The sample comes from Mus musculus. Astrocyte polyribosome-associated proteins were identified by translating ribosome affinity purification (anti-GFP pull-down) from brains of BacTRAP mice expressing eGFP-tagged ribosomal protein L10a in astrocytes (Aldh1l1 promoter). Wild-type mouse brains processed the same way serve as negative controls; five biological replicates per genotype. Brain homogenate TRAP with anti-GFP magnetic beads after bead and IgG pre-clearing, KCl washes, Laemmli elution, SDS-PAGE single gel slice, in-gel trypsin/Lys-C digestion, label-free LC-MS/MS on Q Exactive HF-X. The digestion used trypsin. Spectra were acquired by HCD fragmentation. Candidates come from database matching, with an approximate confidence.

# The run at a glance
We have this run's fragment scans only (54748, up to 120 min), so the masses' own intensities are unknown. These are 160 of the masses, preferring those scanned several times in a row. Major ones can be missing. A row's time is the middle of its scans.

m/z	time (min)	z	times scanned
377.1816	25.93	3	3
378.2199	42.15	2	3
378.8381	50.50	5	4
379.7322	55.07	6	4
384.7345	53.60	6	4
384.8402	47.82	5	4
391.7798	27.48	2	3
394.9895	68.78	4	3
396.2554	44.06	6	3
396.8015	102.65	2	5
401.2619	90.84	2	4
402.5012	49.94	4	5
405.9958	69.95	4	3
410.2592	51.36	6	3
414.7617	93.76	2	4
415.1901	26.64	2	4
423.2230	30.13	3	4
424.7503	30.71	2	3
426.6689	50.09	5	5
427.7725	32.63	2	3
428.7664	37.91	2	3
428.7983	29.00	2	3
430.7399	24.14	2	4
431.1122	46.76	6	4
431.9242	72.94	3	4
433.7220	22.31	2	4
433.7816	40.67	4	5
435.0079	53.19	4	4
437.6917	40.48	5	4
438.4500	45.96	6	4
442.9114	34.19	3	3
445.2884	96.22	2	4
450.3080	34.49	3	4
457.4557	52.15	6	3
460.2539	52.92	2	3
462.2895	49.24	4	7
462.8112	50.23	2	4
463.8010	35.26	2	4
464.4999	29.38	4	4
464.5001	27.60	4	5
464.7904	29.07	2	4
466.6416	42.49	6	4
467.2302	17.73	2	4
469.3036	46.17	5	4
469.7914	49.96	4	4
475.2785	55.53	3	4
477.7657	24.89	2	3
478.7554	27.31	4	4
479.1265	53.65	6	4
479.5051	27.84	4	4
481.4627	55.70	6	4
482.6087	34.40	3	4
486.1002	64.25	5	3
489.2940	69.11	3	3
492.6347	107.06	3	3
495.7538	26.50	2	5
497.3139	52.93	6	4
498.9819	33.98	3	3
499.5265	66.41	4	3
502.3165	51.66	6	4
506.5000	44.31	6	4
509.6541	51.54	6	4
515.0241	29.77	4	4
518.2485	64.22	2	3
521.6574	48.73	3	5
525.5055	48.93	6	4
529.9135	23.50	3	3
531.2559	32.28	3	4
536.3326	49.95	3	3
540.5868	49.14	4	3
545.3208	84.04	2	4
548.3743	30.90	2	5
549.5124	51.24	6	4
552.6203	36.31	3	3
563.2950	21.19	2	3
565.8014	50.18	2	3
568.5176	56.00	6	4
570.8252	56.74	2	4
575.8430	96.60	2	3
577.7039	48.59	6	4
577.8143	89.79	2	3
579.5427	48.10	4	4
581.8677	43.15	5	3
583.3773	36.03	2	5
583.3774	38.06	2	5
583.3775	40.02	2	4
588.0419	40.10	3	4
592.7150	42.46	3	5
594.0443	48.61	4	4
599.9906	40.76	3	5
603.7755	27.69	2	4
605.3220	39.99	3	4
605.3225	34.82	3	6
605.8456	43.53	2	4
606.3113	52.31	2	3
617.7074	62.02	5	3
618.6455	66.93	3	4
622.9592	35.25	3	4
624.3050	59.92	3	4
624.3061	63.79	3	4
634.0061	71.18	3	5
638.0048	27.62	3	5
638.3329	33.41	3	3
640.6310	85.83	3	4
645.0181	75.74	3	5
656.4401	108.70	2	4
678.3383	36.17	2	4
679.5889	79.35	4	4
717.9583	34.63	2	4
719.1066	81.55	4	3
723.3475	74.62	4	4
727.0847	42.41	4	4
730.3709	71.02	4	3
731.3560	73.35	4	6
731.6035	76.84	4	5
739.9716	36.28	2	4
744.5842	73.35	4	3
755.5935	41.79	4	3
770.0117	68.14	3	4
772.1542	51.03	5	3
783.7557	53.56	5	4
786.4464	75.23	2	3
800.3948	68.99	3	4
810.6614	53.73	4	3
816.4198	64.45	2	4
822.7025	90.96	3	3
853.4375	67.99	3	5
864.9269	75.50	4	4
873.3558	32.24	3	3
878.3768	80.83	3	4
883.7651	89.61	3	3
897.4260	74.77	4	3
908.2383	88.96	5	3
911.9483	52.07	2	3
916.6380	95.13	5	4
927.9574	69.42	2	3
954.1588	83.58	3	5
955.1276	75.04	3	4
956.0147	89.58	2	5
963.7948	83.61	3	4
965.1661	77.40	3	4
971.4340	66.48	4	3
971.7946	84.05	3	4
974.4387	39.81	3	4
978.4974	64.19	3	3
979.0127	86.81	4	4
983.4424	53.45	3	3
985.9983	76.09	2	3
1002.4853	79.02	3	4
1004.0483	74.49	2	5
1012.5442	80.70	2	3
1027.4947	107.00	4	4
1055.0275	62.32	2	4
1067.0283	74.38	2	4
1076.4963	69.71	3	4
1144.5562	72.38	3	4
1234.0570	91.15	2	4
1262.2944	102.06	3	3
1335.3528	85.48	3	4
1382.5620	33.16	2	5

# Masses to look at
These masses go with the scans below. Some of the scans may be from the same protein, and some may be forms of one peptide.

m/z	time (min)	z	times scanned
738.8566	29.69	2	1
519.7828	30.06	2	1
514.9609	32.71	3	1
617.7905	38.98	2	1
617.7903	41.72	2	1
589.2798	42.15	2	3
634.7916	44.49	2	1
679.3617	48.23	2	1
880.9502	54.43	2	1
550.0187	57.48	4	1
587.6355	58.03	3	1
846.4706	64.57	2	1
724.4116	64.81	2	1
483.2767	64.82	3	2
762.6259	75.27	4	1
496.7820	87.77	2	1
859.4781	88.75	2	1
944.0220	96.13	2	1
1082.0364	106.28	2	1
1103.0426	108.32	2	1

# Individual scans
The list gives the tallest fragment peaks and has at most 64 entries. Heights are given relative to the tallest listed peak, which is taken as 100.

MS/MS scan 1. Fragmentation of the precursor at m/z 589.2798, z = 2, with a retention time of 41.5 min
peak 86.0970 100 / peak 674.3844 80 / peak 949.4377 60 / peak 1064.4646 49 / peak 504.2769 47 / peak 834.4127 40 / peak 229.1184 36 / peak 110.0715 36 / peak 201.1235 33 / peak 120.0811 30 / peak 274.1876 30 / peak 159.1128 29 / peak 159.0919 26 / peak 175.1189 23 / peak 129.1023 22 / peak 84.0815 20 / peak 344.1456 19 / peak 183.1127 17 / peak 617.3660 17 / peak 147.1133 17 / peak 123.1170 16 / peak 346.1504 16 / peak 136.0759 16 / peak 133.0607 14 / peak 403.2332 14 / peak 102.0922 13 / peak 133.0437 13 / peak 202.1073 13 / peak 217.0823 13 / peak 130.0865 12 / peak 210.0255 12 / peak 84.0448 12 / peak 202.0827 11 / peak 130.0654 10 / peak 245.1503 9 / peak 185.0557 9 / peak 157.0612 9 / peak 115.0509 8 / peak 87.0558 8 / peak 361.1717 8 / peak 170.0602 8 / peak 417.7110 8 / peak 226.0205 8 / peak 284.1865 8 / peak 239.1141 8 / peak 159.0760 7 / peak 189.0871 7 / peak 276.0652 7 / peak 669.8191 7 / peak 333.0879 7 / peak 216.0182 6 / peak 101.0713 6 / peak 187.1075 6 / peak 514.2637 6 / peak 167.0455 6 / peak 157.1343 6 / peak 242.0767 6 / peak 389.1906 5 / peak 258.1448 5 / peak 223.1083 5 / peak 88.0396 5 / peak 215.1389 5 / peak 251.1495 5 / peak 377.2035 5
Interpretation: LDDC(cam)GLTEVR
Confidence: 99%
From: Ribonuclease inhibitor (Rnh1, Q91VI7)
What each peak is:
imm L/I: 86.0970
y(6): 674.3844
y(8): 949.4377
y(9): 1064.4646
y(4): 504.2769
y(7): 834.4127
b(2): 229.1184
a(2): 201.1235
y(2): 274.1876
y(1): 175.1189
b(3): 344.1456
y(5): 617.3660
y(3): 403.2332
imm C(cam): 133.0437
imm E-H2O: 84.0448
y(7)^2+: 417.7110
int(DC(cam)): 276.0652
int(DC(cam)G): 333.0879
imm D: 88.0396
int(LT): 215.1389

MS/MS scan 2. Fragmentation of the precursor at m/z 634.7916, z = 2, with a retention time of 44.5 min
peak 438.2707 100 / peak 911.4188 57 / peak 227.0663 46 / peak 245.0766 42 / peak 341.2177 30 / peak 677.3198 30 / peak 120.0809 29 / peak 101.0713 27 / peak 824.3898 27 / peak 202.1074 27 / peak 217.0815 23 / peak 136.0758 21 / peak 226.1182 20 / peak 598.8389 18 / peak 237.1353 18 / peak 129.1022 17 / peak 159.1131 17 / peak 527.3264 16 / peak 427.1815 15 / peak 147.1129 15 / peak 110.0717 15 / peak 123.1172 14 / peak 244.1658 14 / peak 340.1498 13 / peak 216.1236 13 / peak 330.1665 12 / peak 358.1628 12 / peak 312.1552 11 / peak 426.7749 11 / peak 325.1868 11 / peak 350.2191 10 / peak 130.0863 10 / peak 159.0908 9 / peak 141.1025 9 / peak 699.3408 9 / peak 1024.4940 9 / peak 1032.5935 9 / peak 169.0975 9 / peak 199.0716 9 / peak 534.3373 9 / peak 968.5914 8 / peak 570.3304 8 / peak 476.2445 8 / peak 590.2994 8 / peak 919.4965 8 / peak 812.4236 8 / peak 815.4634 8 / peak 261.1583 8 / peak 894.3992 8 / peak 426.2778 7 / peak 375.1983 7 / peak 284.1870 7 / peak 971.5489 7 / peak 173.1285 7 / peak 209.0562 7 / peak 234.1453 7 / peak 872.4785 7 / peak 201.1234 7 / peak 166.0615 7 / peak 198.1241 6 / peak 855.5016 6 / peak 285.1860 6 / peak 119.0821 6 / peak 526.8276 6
Interpretation: (ac)-DSLSFSNTNNK
Confidence: 85%
From: Complement C1q subcomponent subunit A (C1qa, P98086)
What each peak is:
y(8): 911.4188
b(2)-H2O: 227.0663
b(2): 245.0766
y(6): 677.3198
imm F: 120.0809
y(7): 824.3898
a(2): 217.0815
y(1)-H2O: 129.1022
b(4)-H2O: 427.1815
y(1): 147.1129
b(3)-H2O: 340.1498
a(3): 330.1665
b(3): 358.1628
y(1)-NH3: 130.0863
y(9): 1024.4940
y(4): 476.2445
y(5): 590.2994
y(2): 261.1583
b(8): 894.3992
y(3): 375.1983

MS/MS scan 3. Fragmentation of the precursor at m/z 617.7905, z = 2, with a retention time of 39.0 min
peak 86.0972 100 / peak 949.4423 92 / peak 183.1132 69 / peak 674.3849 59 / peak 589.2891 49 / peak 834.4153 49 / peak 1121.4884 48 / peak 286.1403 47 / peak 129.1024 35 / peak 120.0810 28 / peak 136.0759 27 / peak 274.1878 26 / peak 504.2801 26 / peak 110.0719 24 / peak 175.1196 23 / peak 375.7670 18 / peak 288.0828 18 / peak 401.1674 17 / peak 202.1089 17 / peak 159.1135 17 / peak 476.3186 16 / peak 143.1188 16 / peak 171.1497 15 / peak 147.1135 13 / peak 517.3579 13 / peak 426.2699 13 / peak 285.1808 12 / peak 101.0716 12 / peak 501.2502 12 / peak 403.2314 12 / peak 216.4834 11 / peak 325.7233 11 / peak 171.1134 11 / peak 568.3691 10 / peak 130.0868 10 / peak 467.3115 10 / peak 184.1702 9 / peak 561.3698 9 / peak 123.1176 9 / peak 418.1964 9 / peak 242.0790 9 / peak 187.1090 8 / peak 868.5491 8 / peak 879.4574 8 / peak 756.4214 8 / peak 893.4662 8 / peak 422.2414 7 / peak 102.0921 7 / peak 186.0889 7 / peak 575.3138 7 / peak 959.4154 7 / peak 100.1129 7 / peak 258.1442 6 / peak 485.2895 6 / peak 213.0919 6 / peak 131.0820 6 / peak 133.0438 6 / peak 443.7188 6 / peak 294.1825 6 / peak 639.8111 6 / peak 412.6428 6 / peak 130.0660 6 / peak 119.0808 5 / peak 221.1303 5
Relative to scan 1, the neutral mass is about 57.02 Da heavier. Recurring here: that scan's y(1), y(2), y(3), y(4), y(6), y(7) and y(8). Shifted by that mass: scan 1's b(2) to 286.1403, b(3) to 401.1674, y(9) to 1121.4884.
Interpretation: LD(cam)DC(cam)GLTEVR
Confidence: 85%
From: Ribonuclease inhibitor (Rnh1, Q91VI7)
What each peak is:
imm L/I: 86.0972
y(8): 949.4423
y(6): 674.3849
y(7): 834.4153
y(9): 1121.4884
b(2): 286.1403
y(2): 274.1878
y(4): 504.2801
y(1): 175.1196
int(D(cam)D): 288.0828
b(3): 401.1674
int(GL-CO): 143.1188
y(3): 403.2314
int(GL): 171.1134
a(2): 258.1442
imm C(cam): 133.0438

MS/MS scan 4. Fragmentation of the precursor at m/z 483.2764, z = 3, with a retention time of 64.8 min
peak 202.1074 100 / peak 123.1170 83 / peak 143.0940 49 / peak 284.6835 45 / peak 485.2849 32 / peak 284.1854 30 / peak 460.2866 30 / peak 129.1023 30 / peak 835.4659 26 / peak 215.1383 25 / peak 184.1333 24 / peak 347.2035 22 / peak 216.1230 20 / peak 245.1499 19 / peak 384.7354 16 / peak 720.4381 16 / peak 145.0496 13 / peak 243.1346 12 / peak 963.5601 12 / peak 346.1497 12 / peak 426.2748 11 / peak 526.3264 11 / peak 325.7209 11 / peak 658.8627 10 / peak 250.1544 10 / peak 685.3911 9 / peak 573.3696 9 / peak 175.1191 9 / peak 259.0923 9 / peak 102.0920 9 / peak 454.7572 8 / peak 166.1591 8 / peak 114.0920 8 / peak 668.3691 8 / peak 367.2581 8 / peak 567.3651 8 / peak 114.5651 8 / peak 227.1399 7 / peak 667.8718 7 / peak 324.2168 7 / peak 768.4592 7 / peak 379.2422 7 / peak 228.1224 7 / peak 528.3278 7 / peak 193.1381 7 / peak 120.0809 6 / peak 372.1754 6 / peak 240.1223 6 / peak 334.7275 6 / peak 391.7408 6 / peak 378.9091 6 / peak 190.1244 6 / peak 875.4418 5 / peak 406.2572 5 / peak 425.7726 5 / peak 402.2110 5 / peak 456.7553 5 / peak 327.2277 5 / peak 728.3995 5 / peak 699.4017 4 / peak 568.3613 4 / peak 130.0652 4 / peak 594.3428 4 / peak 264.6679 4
Interpretation: IEEIKDFLLTAR
Confidence: 99%
From: Large ribosomal subunit protein eL38 (Rpl38, Q9JJI8)
What each peak is:
y(4): 460.2866
y(7): 835.4659
a(2): 215.1383
y(3): 347.2035
y(6): 720.4381
b(2): 243.1346
y(8): 963.5601
y(11)-H2O^2+: 658.8627
y(5): 573.3696
y(1): 175.1191
y(11)^2+ 13C: 668.3691
y(11)^2+: 667.8718
imm F: 120.0809
b(3): 372.1754
b(7): 875.4418
y(10)-H2O^2+: 594.3428

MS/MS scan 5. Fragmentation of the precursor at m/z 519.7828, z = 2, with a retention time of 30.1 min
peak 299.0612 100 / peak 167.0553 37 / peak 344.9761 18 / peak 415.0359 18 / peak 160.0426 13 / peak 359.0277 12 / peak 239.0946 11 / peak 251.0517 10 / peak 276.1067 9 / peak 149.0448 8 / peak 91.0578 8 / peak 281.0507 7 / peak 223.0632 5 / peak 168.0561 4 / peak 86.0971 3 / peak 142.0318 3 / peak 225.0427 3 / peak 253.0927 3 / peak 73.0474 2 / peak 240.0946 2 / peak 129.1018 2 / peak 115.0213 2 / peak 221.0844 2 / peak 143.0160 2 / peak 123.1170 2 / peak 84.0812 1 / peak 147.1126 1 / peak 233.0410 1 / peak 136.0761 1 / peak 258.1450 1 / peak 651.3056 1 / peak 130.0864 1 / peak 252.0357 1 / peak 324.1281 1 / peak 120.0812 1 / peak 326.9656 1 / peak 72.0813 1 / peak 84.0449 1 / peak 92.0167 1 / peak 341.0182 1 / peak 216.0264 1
Interpretation: DHAVDLIQK
Confidence: 90%
From: Complement C4-B (C4b, P01029)
What each peak is:
imm L/I: 86.0971
b(2): 253.0927
y(1)-H2O: 129.1018
imm K-NH3: 84.0812
y(1): 147.1126
y(2)-NH3: 258.1450
b(6): 651.3056
y(1)-NH3: 130.0864
b(3): 324.1281
imm V: 72.0813
imm Q-NH3: 84.0449

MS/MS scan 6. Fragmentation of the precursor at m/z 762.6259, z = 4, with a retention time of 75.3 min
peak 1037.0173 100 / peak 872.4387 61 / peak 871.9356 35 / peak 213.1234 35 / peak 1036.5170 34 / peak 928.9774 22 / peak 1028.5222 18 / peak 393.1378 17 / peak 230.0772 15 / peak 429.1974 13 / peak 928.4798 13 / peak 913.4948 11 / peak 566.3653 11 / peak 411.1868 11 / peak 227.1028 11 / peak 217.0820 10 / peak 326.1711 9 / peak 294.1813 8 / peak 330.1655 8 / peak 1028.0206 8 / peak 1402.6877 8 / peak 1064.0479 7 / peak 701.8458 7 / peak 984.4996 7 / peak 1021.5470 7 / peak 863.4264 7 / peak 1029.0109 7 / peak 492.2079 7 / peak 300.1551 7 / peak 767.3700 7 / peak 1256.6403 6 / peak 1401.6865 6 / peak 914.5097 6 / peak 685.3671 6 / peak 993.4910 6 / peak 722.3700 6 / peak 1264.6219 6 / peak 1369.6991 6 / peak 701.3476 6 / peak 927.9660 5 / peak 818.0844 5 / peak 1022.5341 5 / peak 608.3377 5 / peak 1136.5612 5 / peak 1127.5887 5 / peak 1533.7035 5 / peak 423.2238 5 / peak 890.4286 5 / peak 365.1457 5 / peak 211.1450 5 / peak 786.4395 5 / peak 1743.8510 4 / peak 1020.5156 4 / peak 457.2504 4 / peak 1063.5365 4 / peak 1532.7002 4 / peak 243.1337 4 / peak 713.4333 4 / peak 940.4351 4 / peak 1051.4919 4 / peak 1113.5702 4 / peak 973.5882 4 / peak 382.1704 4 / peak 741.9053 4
Interpretation: not identified

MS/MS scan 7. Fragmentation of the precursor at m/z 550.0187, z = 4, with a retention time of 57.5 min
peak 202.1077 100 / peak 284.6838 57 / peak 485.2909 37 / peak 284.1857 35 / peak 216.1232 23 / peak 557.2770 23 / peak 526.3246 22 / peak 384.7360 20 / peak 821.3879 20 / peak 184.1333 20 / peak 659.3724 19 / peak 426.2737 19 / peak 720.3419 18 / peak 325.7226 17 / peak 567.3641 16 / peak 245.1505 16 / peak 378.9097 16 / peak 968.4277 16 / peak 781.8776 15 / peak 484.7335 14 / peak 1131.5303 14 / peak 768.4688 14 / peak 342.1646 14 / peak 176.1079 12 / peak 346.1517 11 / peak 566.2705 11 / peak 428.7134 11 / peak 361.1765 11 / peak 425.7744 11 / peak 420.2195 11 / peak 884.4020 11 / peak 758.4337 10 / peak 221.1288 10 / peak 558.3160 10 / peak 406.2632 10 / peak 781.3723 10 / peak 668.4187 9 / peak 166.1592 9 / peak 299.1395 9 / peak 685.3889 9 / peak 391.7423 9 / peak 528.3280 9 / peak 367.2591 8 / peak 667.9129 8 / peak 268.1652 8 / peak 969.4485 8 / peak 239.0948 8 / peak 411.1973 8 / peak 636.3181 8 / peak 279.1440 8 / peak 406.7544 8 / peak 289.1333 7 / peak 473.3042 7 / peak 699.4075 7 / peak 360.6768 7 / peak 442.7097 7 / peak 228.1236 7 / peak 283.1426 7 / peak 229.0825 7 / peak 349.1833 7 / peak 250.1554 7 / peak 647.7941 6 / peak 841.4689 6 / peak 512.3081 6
Interpretation: FTC(cam)KVPGLYYFTYHASSR
Confidence: 99%
From: Complement C1q subcomponent subunit B (C1qb, P14106)
What each peak is:
y(5): 557.2770
y(7): 821.3879
y(6): 720.3419
y(13)^2+ 13C: 781.8776
y(8)^2+: 484.7335
y(9): 1131.5303
y(9)^2+: 566.2705
y(4): 420.2195
a(2): 221.1288
y(13)^2+: 781.3723
y(7)^2+: 411.1973
b(5): 636.3181
y(5)^2+: 279.1440
y(6)^2+: 360.6768
y(3): 349.1833
y(10)^2+: 647.7941

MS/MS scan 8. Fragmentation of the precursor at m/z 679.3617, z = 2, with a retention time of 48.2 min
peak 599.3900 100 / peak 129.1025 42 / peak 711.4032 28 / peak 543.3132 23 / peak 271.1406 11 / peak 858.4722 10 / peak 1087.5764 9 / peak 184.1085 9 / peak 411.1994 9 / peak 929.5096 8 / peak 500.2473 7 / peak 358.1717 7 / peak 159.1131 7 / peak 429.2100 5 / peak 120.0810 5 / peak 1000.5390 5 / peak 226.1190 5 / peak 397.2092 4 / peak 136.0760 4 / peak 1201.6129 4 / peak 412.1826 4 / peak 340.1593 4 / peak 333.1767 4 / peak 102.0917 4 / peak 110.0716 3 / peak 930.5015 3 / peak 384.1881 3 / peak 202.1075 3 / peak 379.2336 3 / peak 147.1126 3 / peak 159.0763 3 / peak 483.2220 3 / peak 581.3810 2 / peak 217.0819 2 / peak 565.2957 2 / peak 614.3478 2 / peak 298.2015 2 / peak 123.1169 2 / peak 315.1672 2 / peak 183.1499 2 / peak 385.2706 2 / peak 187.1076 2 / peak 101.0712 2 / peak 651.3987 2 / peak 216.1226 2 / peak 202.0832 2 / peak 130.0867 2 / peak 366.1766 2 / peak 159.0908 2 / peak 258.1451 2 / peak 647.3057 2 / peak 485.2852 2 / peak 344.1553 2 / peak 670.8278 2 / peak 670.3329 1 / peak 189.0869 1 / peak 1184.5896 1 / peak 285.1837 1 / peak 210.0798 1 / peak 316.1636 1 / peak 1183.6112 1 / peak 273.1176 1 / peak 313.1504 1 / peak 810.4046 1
Interpretation: AQASAAPKAGTATGR
Confidence: 65%
From: ATP synthase F(1) complex catalytic subunit beta, mitochondrial (Atp5f1b, P56480), if the peptide is right
What each peak is:
b(3): 271.1406
y(9): 858.4722
y(12): 1087.5764
b(5)-H2O: 411.1994
y(10): 929.5096
b(6): 500.2473
b(4): 358.1717
b(5): 429.2100
y(11): 1000.5390
b(5)-NH3: 412.1826
b(4)-H2O: 340.1593
b(6)-NH3: 483.2220
imm Q: 101.0712
y(3)-NH3: 316.1636
b(14): 1183.6112

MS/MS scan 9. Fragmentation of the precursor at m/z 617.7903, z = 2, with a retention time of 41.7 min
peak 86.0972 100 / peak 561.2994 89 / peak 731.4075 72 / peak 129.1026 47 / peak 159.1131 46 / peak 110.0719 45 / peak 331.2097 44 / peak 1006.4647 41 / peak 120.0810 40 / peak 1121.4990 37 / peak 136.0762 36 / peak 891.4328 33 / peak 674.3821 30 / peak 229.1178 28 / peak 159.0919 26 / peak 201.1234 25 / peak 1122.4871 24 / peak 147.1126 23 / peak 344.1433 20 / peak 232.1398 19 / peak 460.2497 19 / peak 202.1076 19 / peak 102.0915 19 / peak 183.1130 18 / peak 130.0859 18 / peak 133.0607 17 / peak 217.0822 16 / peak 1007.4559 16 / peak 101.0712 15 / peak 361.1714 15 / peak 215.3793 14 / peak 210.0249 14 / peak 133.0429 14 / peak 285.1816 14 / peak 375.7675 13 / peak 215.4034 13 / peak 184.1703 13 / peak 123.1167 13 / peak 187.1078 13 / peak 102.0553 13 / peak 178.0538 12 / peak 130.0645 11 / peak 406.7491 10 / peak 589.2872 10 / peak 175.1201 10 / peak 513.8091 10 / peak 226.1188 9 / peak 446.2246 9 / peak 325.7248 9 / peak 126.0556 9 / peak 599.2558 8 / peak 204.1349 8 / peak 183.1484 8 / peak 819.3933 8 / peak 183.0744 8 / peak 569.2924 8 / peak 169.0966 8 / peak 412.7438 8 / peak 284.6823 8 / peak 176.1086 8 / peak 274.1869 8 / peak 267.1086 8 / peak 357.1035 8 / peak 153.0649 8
Same precursor as scan 3, but 3 min later. A modification may sit on another residue here, which would move the fragments between the two sites. Recurring here: that scan's y(1), y(2) and y(9).
Interpretation: LDDC(cam)GLTE(cam)VR
Confidence: 70%
From: Ribonuclease inhibitor (Rnh1, Q91VI7), if the peptide is right
What each peak is:
imm L/I: 86.0972
y(4): 561.2994
y(6): 731.4075
y(8): 1006.4647
y(9): 1121.4990
y(7): 891.4328
y(5): 674.3821
b(2): 229.1178
a(2): 201.1234
b(3): 344.1433
y(3): 460.2497
imm C(cam): 133.0429
y(1): 175.1201
y(7)^2+: 446.2246
y(2): 274.1869

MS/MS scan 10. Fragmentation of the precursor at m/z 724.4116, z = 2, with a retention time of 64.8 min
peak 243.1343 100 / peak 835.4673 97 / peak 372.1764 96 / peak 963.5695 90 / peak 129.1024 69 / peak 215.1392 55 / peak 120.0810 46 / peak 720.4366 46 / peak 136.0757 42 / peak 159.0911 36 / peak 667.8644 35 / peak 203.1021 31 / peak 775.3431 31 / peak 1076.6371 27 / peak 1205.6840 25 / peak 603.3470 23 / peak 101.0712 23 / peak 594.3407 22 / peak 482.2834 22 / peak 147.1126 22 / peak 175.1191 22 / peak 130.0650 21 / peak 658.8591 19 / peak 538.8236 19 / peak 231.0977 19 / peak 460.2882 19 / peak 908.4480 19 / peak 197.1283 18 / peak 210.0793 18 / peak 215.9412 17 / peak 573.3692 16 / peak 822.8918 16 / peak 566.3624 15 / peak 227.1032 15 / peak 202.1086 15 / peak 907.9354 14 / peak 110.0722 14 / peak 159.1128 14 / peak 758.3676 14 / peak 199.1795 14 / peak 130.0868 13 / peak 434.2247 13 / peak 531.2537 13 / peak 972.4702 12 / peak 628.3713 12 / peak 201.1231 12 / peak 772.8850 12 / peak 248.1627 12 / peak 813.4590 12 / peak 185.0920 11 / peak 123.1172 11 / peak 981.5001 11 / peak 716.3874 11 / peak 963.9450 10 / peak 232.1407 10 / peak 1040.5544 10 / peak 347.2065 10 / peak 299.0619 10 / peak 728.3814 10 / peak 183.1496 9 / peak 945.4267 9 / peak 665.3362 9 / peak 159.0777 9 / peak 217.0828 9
Same neutral mass as scan 4, in a different charge state and at about the same time. The peaks in common include that scan's y(1), y(3), y(4), y(5), y(6), y(7), y(8) and y(11)^2+.
Interpretation: IEEIKDFLLTAR
Confidence: 99%
From: Large ribosomal subunit protein eL38 (Rpl38, Q9JJI8)
What each peak is:
b(2): 243.1343
y(7): 835.4673
b(3): 372.1764
y(8): 963.5695
a(2): 215.1392
imm F: 120.0810
y(6): 720.4366
y(11)^2+: 667.8644
y(9): 1076.6371
y(10): 1205.6840
y(10)^2+: 603.3470
y(10)-H2O^2+: 594.3407
y(8)^2+: 482.2834
y(1): 175.1191
y(11)-H2O^2+: 658.8591
y(9)^2+: 538.8236
y(4): 460.2882
y(5): 573.3692
y(3): 347.2065
b(6): 728.3814

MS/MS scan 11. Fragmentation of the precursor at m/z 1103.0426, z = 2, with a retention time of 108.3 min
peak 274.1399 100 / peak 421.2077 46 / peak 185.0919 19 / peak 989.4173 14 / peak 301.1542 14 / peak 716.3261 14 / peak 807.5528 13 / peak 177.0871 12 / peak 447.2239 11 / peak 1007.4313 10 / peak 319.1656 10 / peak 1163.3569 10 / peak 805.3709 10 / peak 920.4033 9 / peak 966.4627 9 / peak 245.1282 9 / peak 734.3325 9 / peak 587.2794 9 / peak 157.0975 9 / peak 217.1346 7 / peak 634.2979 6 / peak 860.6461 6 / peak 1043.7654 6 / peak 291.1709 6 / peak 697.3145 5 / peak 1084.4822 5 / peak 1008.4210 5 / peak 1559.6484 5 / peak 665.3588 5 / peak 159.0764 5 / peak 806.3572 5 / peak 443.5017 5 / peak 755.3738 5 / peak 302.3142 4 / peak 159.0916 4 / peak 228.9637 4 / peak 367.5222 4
Interpretation: (ac)-IYQGTEADSIFSGFLIFPSA
Confidence: 35%
From: Complement C1q subcomponent subunit A (C1qa, P98086), if the peptide is right
What each peak is:
y(3): 274.1399
y(4): 421.2077
int(PS): 185.0919
b(9)-H2O: 989.4173
b(2)-H2O: 301.1542
b(6)-H2O: 716.3261
y(2): 177.0871
b(3): 447.2239
b(9): 1007.4313
b(2): 319.1656
b(7): 805.3709
b(8): 920.4033
int(FP): 245.1282
b(6): 734.3325
b(5)-H2O: 587.2794
int(PS-CO): 157.0975
int(FP-CO): 217.1346
a(2): 291.1709
y(2)-H2O: 159.0764

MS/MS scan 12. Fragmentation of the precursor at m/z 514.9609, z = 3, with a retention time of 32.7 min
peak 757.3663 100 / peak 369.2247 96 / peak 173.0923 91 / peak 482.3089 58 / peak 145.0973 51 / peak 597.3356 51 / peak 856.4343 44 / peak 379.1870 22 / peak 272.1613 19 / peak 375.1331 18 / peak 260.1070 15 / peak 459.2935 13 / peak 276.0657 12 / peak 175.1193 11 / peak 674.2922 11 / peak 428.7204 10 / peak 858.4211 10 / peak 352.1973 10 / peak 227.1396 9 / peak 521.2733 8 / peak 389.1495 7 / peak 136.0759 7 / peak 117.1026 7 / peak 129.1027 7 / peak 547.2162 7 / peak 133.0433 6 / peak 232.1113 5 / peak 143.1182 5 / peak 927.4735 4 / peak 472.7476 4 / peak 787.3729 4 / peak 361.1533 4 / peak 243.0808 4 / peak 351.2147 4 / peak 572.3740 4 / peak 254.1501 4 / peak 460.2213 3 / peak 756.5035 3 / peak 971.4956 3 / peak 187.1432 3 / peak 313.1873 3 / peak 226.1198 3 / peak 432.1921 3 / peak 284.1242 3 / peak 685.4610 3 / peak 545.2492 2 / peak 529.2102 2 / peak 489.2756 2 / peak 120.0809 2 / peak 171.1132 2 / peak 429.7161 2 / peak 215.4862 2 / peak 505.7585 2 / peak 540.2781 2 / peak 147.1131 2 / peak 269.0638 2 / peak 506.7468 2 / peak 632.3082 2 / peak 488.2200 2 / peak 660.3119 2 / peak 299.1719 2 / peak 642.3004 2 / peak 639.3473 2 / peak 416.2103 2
Interpretation: RVC(cam)EEIAIIPSKK
Confidence: 90%
From: Small ribosomal subunit protein eS17 (Rps17, P63276)
What each peak is:
y(4): 459.2935
b(5): 674.2922
b(7): 858.4211
y(1)-H2O: 129.1027
imm C(cam): 133.0433
b(6): 787.3729
y(5): 572.3740
y(7): 756.5035
b(8): 971.4956
y(6): 685.4610
b(4): 545.2492
b(2)-NH3^2+: 120.0809
b(7)^2+: 429.7161
y(1): 147.1131
b(3): 416.2103
Likely interfering peptide: TAVC(cam)DIPPR/2 at m/z 514.76, with b(2) 173.0923, y(1) 175.1193, b(3) 272.1613, y(3) 369.2247, b(4) 432.1921, y(4) 482.3089, b(5) 547.2162, y(5) 597.3356, y(6) 757.3663, y(7) 856.4343, y(8) 927.4735

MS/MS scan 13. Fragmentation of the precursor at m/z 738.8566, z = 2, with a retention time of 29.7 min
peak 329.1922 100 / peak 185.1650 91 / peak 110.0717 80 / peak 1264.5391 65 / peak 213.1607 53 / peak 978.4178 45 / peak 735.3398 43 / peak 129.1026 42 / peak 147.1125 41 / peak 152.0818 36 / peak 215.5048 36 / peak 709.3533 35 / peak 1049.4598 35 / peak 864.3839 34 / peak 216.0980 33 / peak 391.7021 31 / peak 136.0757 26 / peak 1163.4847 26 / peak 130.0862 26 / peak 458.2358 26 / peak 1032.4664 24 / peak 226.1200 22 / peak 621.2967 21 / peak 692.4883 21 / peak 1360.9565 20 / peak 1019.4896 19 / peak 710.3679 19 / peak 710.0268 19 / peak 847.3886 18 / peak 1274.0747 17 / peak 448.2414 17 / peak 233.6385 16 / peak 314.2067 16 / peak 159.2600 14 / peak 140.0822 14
Interpretation: no confident match

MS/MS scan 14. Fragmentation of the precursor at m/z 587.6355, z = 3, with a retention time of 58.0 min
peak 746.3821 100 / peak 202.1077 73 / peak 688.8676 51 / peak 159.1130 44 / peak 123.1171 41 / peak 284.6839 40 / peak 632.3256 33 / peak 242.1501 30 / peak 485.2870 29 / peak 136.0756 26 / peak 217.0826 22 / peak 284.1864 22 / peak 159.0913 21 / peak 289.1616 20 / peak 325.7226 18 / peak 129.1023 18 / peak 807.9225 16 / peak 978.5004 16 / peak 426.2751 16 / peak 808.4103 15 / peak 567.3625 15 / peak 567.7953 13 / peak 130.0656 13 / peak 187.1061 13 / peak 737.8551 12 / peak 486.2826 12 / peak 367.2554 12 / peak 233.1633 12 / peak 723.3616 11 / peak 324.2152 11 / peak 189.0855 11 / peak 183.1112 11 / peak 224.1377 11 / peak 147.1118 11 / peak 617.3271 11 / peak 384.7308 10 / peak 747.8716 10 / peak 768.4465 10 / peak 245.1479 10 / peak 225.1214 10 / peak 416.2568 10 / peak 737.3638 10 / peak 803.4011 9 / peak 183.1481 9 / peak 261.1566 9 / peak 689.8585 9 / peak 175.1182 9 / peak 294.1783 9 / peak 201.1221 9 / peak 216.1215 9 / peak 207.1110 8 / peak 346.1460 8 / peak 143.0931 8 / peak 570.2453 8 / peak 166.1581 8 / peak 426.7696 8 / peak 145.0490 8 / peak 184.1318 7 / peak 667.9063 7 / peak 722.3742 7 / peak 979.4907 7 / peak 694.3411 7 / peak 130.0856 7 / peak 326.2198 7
Interpretation: (ac)-NLDIERPTYTNLNR
Confidence: 85%
From: Tubulin alpha-1A chain (Tuba1a, P68369) (or a close relative)
What each peak is:
y(12)^2+: 746.3821
y(11)^2+: 688.8676
y(10)^2+: 632.3256
a(2): 242.1501
imm Y: 136.0756
y(2): 289.1616
y(8): 978.5004
y(1): 175.1182

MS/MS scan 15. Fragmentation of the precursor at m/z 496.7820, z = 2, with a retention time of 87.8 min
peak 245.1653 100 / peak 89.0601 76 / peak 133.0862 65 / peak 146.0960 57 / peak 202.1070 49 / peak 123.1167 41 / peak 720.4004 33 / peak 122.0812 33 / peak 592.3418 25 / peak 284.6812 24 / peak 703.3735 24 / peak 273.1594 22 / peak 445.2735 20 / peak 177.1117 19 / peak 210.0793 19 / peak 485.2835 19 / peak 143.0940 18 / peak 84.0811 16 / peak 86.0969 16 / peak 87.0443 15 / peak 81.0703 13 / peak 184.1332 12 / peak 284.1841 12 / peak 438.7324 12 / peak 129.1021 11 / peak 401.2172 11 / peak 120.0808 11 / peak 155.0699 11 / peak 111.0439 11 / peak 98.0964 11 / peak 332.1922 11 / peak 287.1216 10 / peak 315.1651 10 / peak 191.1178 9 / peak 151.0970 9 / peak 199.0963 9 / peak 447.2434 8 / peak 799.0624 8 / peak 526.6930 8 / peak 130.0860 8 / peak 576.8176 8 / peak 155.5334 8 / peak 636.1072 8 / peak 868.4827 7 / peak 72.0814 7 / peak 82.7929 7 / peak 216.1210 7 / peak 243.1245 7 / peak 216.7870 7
Interpretation: KANSFLGQK
Confidence: 40%
From: Complement C4-B (C4b, P01029) (or a close relative), if the peptide is right
What each peak is:
y(5): 592.3418
y(4): 445.2735
imm K-NH3: 84.0811
imm L/I: 86.0969
y(1)-H2O: 129.1021
b(4): 401.2172
imm F: 120.0808
y(3): 332.1922
y(3)-NH3: 315.1651
y(1)-NH3: 130.0860

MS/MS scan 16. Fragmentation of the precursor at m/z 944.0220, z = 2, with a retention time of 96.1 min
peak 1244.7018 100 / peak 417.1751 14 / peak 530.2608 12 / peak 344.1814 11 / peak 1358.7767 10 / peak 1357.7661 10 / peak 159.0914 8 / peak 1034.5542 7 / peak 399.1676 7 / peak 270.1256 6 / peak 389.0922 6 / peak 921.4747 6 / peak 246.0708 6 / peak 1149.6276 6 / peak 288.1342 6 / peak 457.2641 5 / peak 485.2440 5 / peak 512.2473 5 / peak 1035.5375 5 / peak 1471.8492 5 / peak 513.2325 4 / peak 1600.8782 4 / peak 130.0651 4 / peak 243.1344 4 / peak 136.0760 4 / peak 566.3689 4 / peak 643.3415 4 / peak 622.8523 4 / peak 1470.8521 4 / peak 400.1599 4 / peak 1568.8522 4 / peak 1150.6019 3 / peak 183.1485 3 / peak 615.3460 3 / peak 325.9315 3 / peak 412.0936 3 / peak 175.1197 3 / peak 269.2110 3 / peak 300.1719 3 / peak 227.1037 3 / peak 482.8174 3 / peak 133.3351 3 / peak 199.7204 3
Interpretation: WTELLPLIQQYEVVR
Confidence: 99%
From: Ribonuclease inhibitor (Rnh1, Q91VI7)
What each peak is:
y(10): 1244.7018
b(3): 417.1751
b(4): 530.2608
int(TEL): 344.1814
y(11) 13C: 1358.7767
y(11): 1357.7661
imm W: 159.0914
y(8): 1034.5542
b(3)-H2O: 399.1676
b(2)-H2O: 270.1256
y(7): 921.4747
b(2): 288.1342
int(TELL): 457.2641
b(4)-H2O: 512.2473
y(12) 13C: 1471.8492
int(EL): 243.1344
imm Y: 136.0760
b(5): 643.3415
y(10)^2+: 622.8523
y(12): 1470.8521
a(5): 615.3460
y(1): 175.1197

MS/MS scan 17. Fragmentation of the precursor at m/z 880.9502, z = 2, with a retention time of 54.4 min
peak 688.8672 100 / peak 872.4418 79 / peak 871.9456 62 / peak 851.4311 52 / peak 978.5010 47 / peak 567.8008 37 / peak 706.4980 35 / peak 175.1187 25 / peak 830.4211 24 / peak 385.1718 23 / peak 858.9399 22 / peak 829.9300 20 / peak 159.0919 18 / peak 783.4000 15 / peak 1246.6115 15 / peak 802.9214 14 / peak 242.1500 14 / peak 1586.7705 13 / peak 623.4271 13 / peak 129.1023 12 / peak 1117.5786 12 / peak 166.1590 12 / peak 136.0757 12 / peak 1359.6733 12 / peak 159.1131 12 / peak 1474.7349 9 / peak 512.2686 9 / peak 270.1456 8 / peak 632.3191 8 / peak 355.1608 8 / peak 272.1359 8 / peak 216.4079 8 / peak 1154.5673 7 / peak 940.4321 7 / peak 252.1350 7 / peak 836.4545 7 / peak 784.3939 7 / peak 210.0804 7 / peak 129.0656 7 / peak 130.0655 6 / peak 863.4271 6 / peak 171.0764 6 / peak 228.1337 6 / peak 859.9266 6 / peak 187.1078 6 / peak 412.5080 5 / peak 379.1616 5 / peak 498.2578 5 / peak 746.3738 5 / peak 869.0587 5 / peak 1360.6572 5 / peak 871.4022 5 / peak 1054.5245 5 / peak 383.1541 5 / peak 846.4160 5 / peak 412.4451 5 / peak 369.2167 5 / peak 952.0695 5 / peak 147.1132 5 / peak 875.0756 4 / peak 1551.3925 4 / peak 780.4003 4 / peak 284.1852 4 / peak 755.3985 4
The same neutral mass as scan 14, at another charge, but 4 min earlier. The peaks in common include scan 14's y(1), y(8), y(10)^2+, y(11)^2+ and y(12)^2+.
Interpretation: (ac)-NLDIERPTYTNLNR
Confidence: 75%
From: Tubulin alpha-1A chain (Tuba1a, P68369) (or a close relative), if the peptide is right
What each peak is:
y(11)^2+: 688.8672
precursor-NH3^2+: 872.4418
precursor-H2O^2+: 871.9456
y(8): 978.5010
y(9)^2+: 567.8008
y(1): 175.1187
b(3): 385.1718
b(6): 783.4000
y(10)-NH3: 1246.6115
y(13)^2+: 802.9214
a(2): 242.1500
b(13): 1586.7705
y(9)-NH3: 1117.5786
imm Y: 136.0757
b(11): 1359.6733
y(12)-NH3: 1474.7349
b(2): 270.1456
y(10)^2+: 632.3191
y(2)-NH3: 272.1359
b(2)-H2O: 252.1350
a(1): 129.0656
b(7)-NH3: 863.4271
int(NL): 228.1337
int(YTN): 379.1616
b(4): 498.2578
y(12)^2+: 746.3738
y(6): 780.4003

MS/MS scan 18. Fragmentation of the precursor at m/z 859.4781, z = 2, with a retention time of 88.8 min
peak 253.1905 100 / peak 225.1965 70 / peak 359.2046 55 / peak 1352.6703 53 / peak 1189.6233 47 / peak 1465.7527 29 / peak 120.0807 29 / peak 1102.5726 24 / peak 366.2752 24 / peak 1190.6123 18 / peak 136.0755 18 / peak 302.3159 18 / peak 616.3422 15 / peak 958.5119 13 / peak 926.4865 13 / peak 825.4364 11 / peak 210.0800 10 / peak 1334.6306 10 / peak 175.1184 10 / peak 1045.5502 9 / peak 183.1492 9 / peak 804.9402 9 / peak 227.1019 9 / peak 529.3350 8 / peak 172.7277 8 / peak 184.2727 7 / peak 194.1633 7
Interpretation: (+26)-LLIYSGSTLQSGIPSR
Confidence: 80%
From: Immunoglobulin kappa variable 16-104 (Igkv16-104, A0A0B4J1I1), if the peptide is right
What each peak is:
b(2): 253.1905
a(2): 225.1965
y(3): 359.2046
y(13): 1352.6703
b(11): 1189.6233
y(14): 1465.7527
y(11): 1102.5726
b(3): 366.2752
imm Y: 136.0755
y(6): 616.3422
y(9): 958.5119
y(1): 175.1184
y(10): 1045.5502
b(4): 529.3350

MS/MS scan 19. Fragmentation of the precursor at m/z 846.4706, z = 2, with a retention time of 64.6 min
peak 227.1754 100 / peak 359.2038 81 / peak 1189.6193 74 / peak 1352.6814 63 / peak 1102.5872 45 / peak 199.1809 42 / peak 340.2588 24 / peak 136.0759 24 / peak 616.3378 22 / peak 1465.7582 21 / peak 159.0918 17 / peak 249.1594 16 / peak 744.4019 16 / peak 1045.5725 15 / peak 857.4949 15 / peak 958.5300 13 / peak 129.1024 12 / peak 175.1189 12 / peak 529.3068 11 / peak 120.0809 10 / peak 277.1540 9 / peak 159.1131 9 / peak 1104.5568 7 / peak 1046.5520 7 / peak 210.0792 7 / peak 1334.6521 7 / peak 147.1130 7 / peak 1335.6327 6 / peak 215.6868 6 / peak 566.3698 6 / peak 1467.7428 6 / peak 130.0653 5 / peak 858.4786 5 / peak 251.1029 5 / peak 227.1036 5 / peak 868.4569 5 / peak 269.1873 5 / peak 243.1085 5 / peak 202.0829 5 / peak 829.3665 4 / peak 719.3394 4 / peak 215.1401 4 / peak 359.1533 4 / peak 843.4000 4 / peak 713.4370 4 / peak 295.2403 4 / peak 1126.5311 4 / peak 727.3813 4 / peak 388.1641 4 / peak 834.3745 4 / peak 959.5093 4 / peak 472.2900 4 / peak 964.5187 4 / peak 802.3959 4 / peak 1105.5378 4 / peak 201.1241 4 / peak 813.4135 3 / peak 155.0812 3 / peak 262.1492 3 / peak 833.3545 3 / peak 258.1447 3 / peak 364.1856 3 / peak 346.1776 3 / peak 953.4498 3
Interpretation: LLIYSGSTLQSGIPSR
Confidence: 99%
From: Immunoglobulin kappa variable 16-104 (Igkv16-104, A0A0B4J1I1)
What each peak is:
b(2): 227.1754
y(3): 359.2038
y(12): 1189.6193
y(13): 1352.6814
y(11): 1102.5872
a(2): 199.1809
b(3): 340.2588
imm Y: 136.0759
y(6): 616.3378
y(14): 1465.7582
int(IY-CO): 249.1594
y(7): 744.4019
y(10): 1045.5725
y(8): 857.4949
y(9): 958.5300
y(1): 175.1189
y(5): 529.3068
int(IY): 277.1540
y(13)-H2O: 1334.6521
int(YS): 251.1029
int(TL): 215.1401
y(7)-NH3: 727.3813
y(4): 472.2900
y(2): 262.1492
int(SGI): 258.1447
int(IYS): 364.1856
int(IYS-H2O): 346.1776

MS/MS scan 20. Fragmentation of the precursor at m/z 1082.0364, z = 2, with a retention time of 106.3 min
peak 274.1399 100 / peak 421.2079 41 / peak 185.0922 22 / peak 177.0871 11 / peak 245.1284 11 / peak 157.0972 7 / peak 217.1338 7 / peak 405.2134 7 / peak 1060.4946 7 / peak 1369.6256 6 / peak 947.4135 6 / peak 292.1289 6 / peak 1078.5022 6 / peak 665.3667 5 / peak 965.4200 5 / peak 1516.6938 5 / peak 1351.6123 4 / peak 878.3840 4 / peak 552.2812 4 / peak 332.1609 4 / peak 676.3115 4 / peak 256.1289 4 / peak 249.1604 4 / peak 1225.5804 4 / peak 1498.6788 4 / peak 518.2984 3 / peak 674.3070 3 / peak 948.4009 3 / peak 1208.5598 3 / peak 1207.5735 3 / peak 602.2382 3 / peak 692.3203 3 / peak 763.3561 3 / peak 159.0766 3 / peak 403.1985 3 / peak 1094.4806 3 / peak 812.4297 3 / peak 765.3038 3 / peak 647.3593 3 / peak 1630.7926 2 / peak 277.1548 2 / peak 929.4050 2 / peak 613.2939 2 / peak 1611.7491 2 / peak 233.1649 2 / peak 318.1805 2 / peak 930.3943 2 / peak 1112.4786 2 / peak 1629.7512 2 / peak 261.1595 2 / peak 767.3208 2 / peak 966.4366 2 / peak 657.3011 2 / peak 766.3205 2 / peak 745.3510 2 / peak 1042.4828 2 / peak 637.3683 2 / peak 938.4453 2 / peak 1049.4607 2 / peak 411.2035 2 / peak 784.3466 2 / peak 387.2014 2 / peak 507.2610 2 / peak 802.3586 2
Interpretation: IYQGTEADSIFSGFLIFPSA
Confidence: 99%
From: Complement C1q subcomponent subunit A (C1qa, P98086)
What each peak is:
y(3): 274.1399
y(4): 421.2079
int(PS): 185.0922
y(2): 177.0871
int(FP): 245.1284
int(PS-CO): 157.0972
int(FP-CO): 217.1338
b(3): 405.2134
b(10)-H2O: 1060.4946
b(13): 1369.6256
b(9)-H2O: 947.4135
int(YQ): 292.1289
b(10): 1078.5022
b(9): 965.4200
b(14): 1516.6938
b(13)-H2O: 1351.6123
b(8): 878.3840
int(FPS): 332.1609
y(3)-H2O: 256.1289
a(2): 249.1604
b(11): 1225.5804
b(14)-H2O: 1498.6788
b(6)-H2O: 674.3070
b(9)-NH3: 948.4009
b(11)-H2O: 1207.5735
b(6): 692.3203
b(7): 763.3561
y(2)-H2O: 159.0766
y(4)-H2O: 403.1985
b(2): 277.1548
int(IF-CO): 233.1649
int(GFL): 318.1805
int(IF): 261.1595
b(7)-H2O: 745.3510
b(3)-H2O: 387.2014

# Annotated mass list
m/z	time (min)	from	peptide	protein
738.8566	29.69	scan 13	unknown	-
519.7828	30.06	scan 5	DHAVDLIQK	C4b
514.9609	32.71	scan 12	RVC(cam)EEIAIIPSKK	Rps17
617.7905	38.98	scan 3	LD(cam)DC(cam)GLTEVR	Rnh1
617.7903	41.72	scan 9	LDDC(cam)GLTE(cam)VR (uncertain)	Rnh1, if the peptide is right
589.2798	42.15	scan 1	LDDC(cam)GLTEVR	Rnh1
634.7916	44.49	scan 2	(ac)-DSLSFSNTNNK	C1qa
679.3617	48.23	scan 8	AQASAAPKAGTATGR (uncertain)	Atp5f1b, if the peptide is right
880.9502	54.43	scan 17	(ac)-NLDIERPTYTNLNR (uncertain)	Tuba1a (or a close relative), if the peptide is right
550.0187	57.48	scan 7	FTC(cam)KVPGLYYFTYHASSR	C1qb
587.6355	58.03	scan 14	(ac)-NLDIERPTYTNLNR	Tuba1a (or a close relative)
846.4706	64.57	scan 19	LLIYSGSTLQSGIPSR	Igkv16-104
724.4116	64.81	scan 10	IEEIKDFLLTAR	Rpl38
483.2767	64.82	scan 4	IEEIKDFLLTAR	Rpl38
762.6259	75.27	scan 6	unknown	-
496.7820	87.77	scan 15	KANSFLGQK (only a guess)	C4b (or a close relative), if the peptide is right
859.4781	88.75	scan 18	(+26)-LLIYSGSTLQSGIPSR (uncertain)	Igkv16-104, if the peptide is right
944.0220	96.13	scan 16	WTELLPLIQQYEVVR	Rnh1
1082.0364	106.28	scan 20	IYQGTEADSIFSGFLIFPSA	C1qa
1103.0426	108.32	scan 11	(ac)-IYQGTEADSIFSGFLIFPSA (only a guess)	C1qa, if the peptide is right

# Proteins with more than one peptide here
- Scans 1, 3 and 16: 2 peptides of Ribonuclease inhibitor (Rnh1, Q91VI7). These scans cover residues 15-39 of its 456 residues. Scan 9 may belong here too.
- Scans 2 and 20: 2 peptides of Complement C1q subcomponent subunit A (C1qa, P98086). These scans cover residues 185-195 and 226-245 of its 245 residues. Scan 11 may belong here too.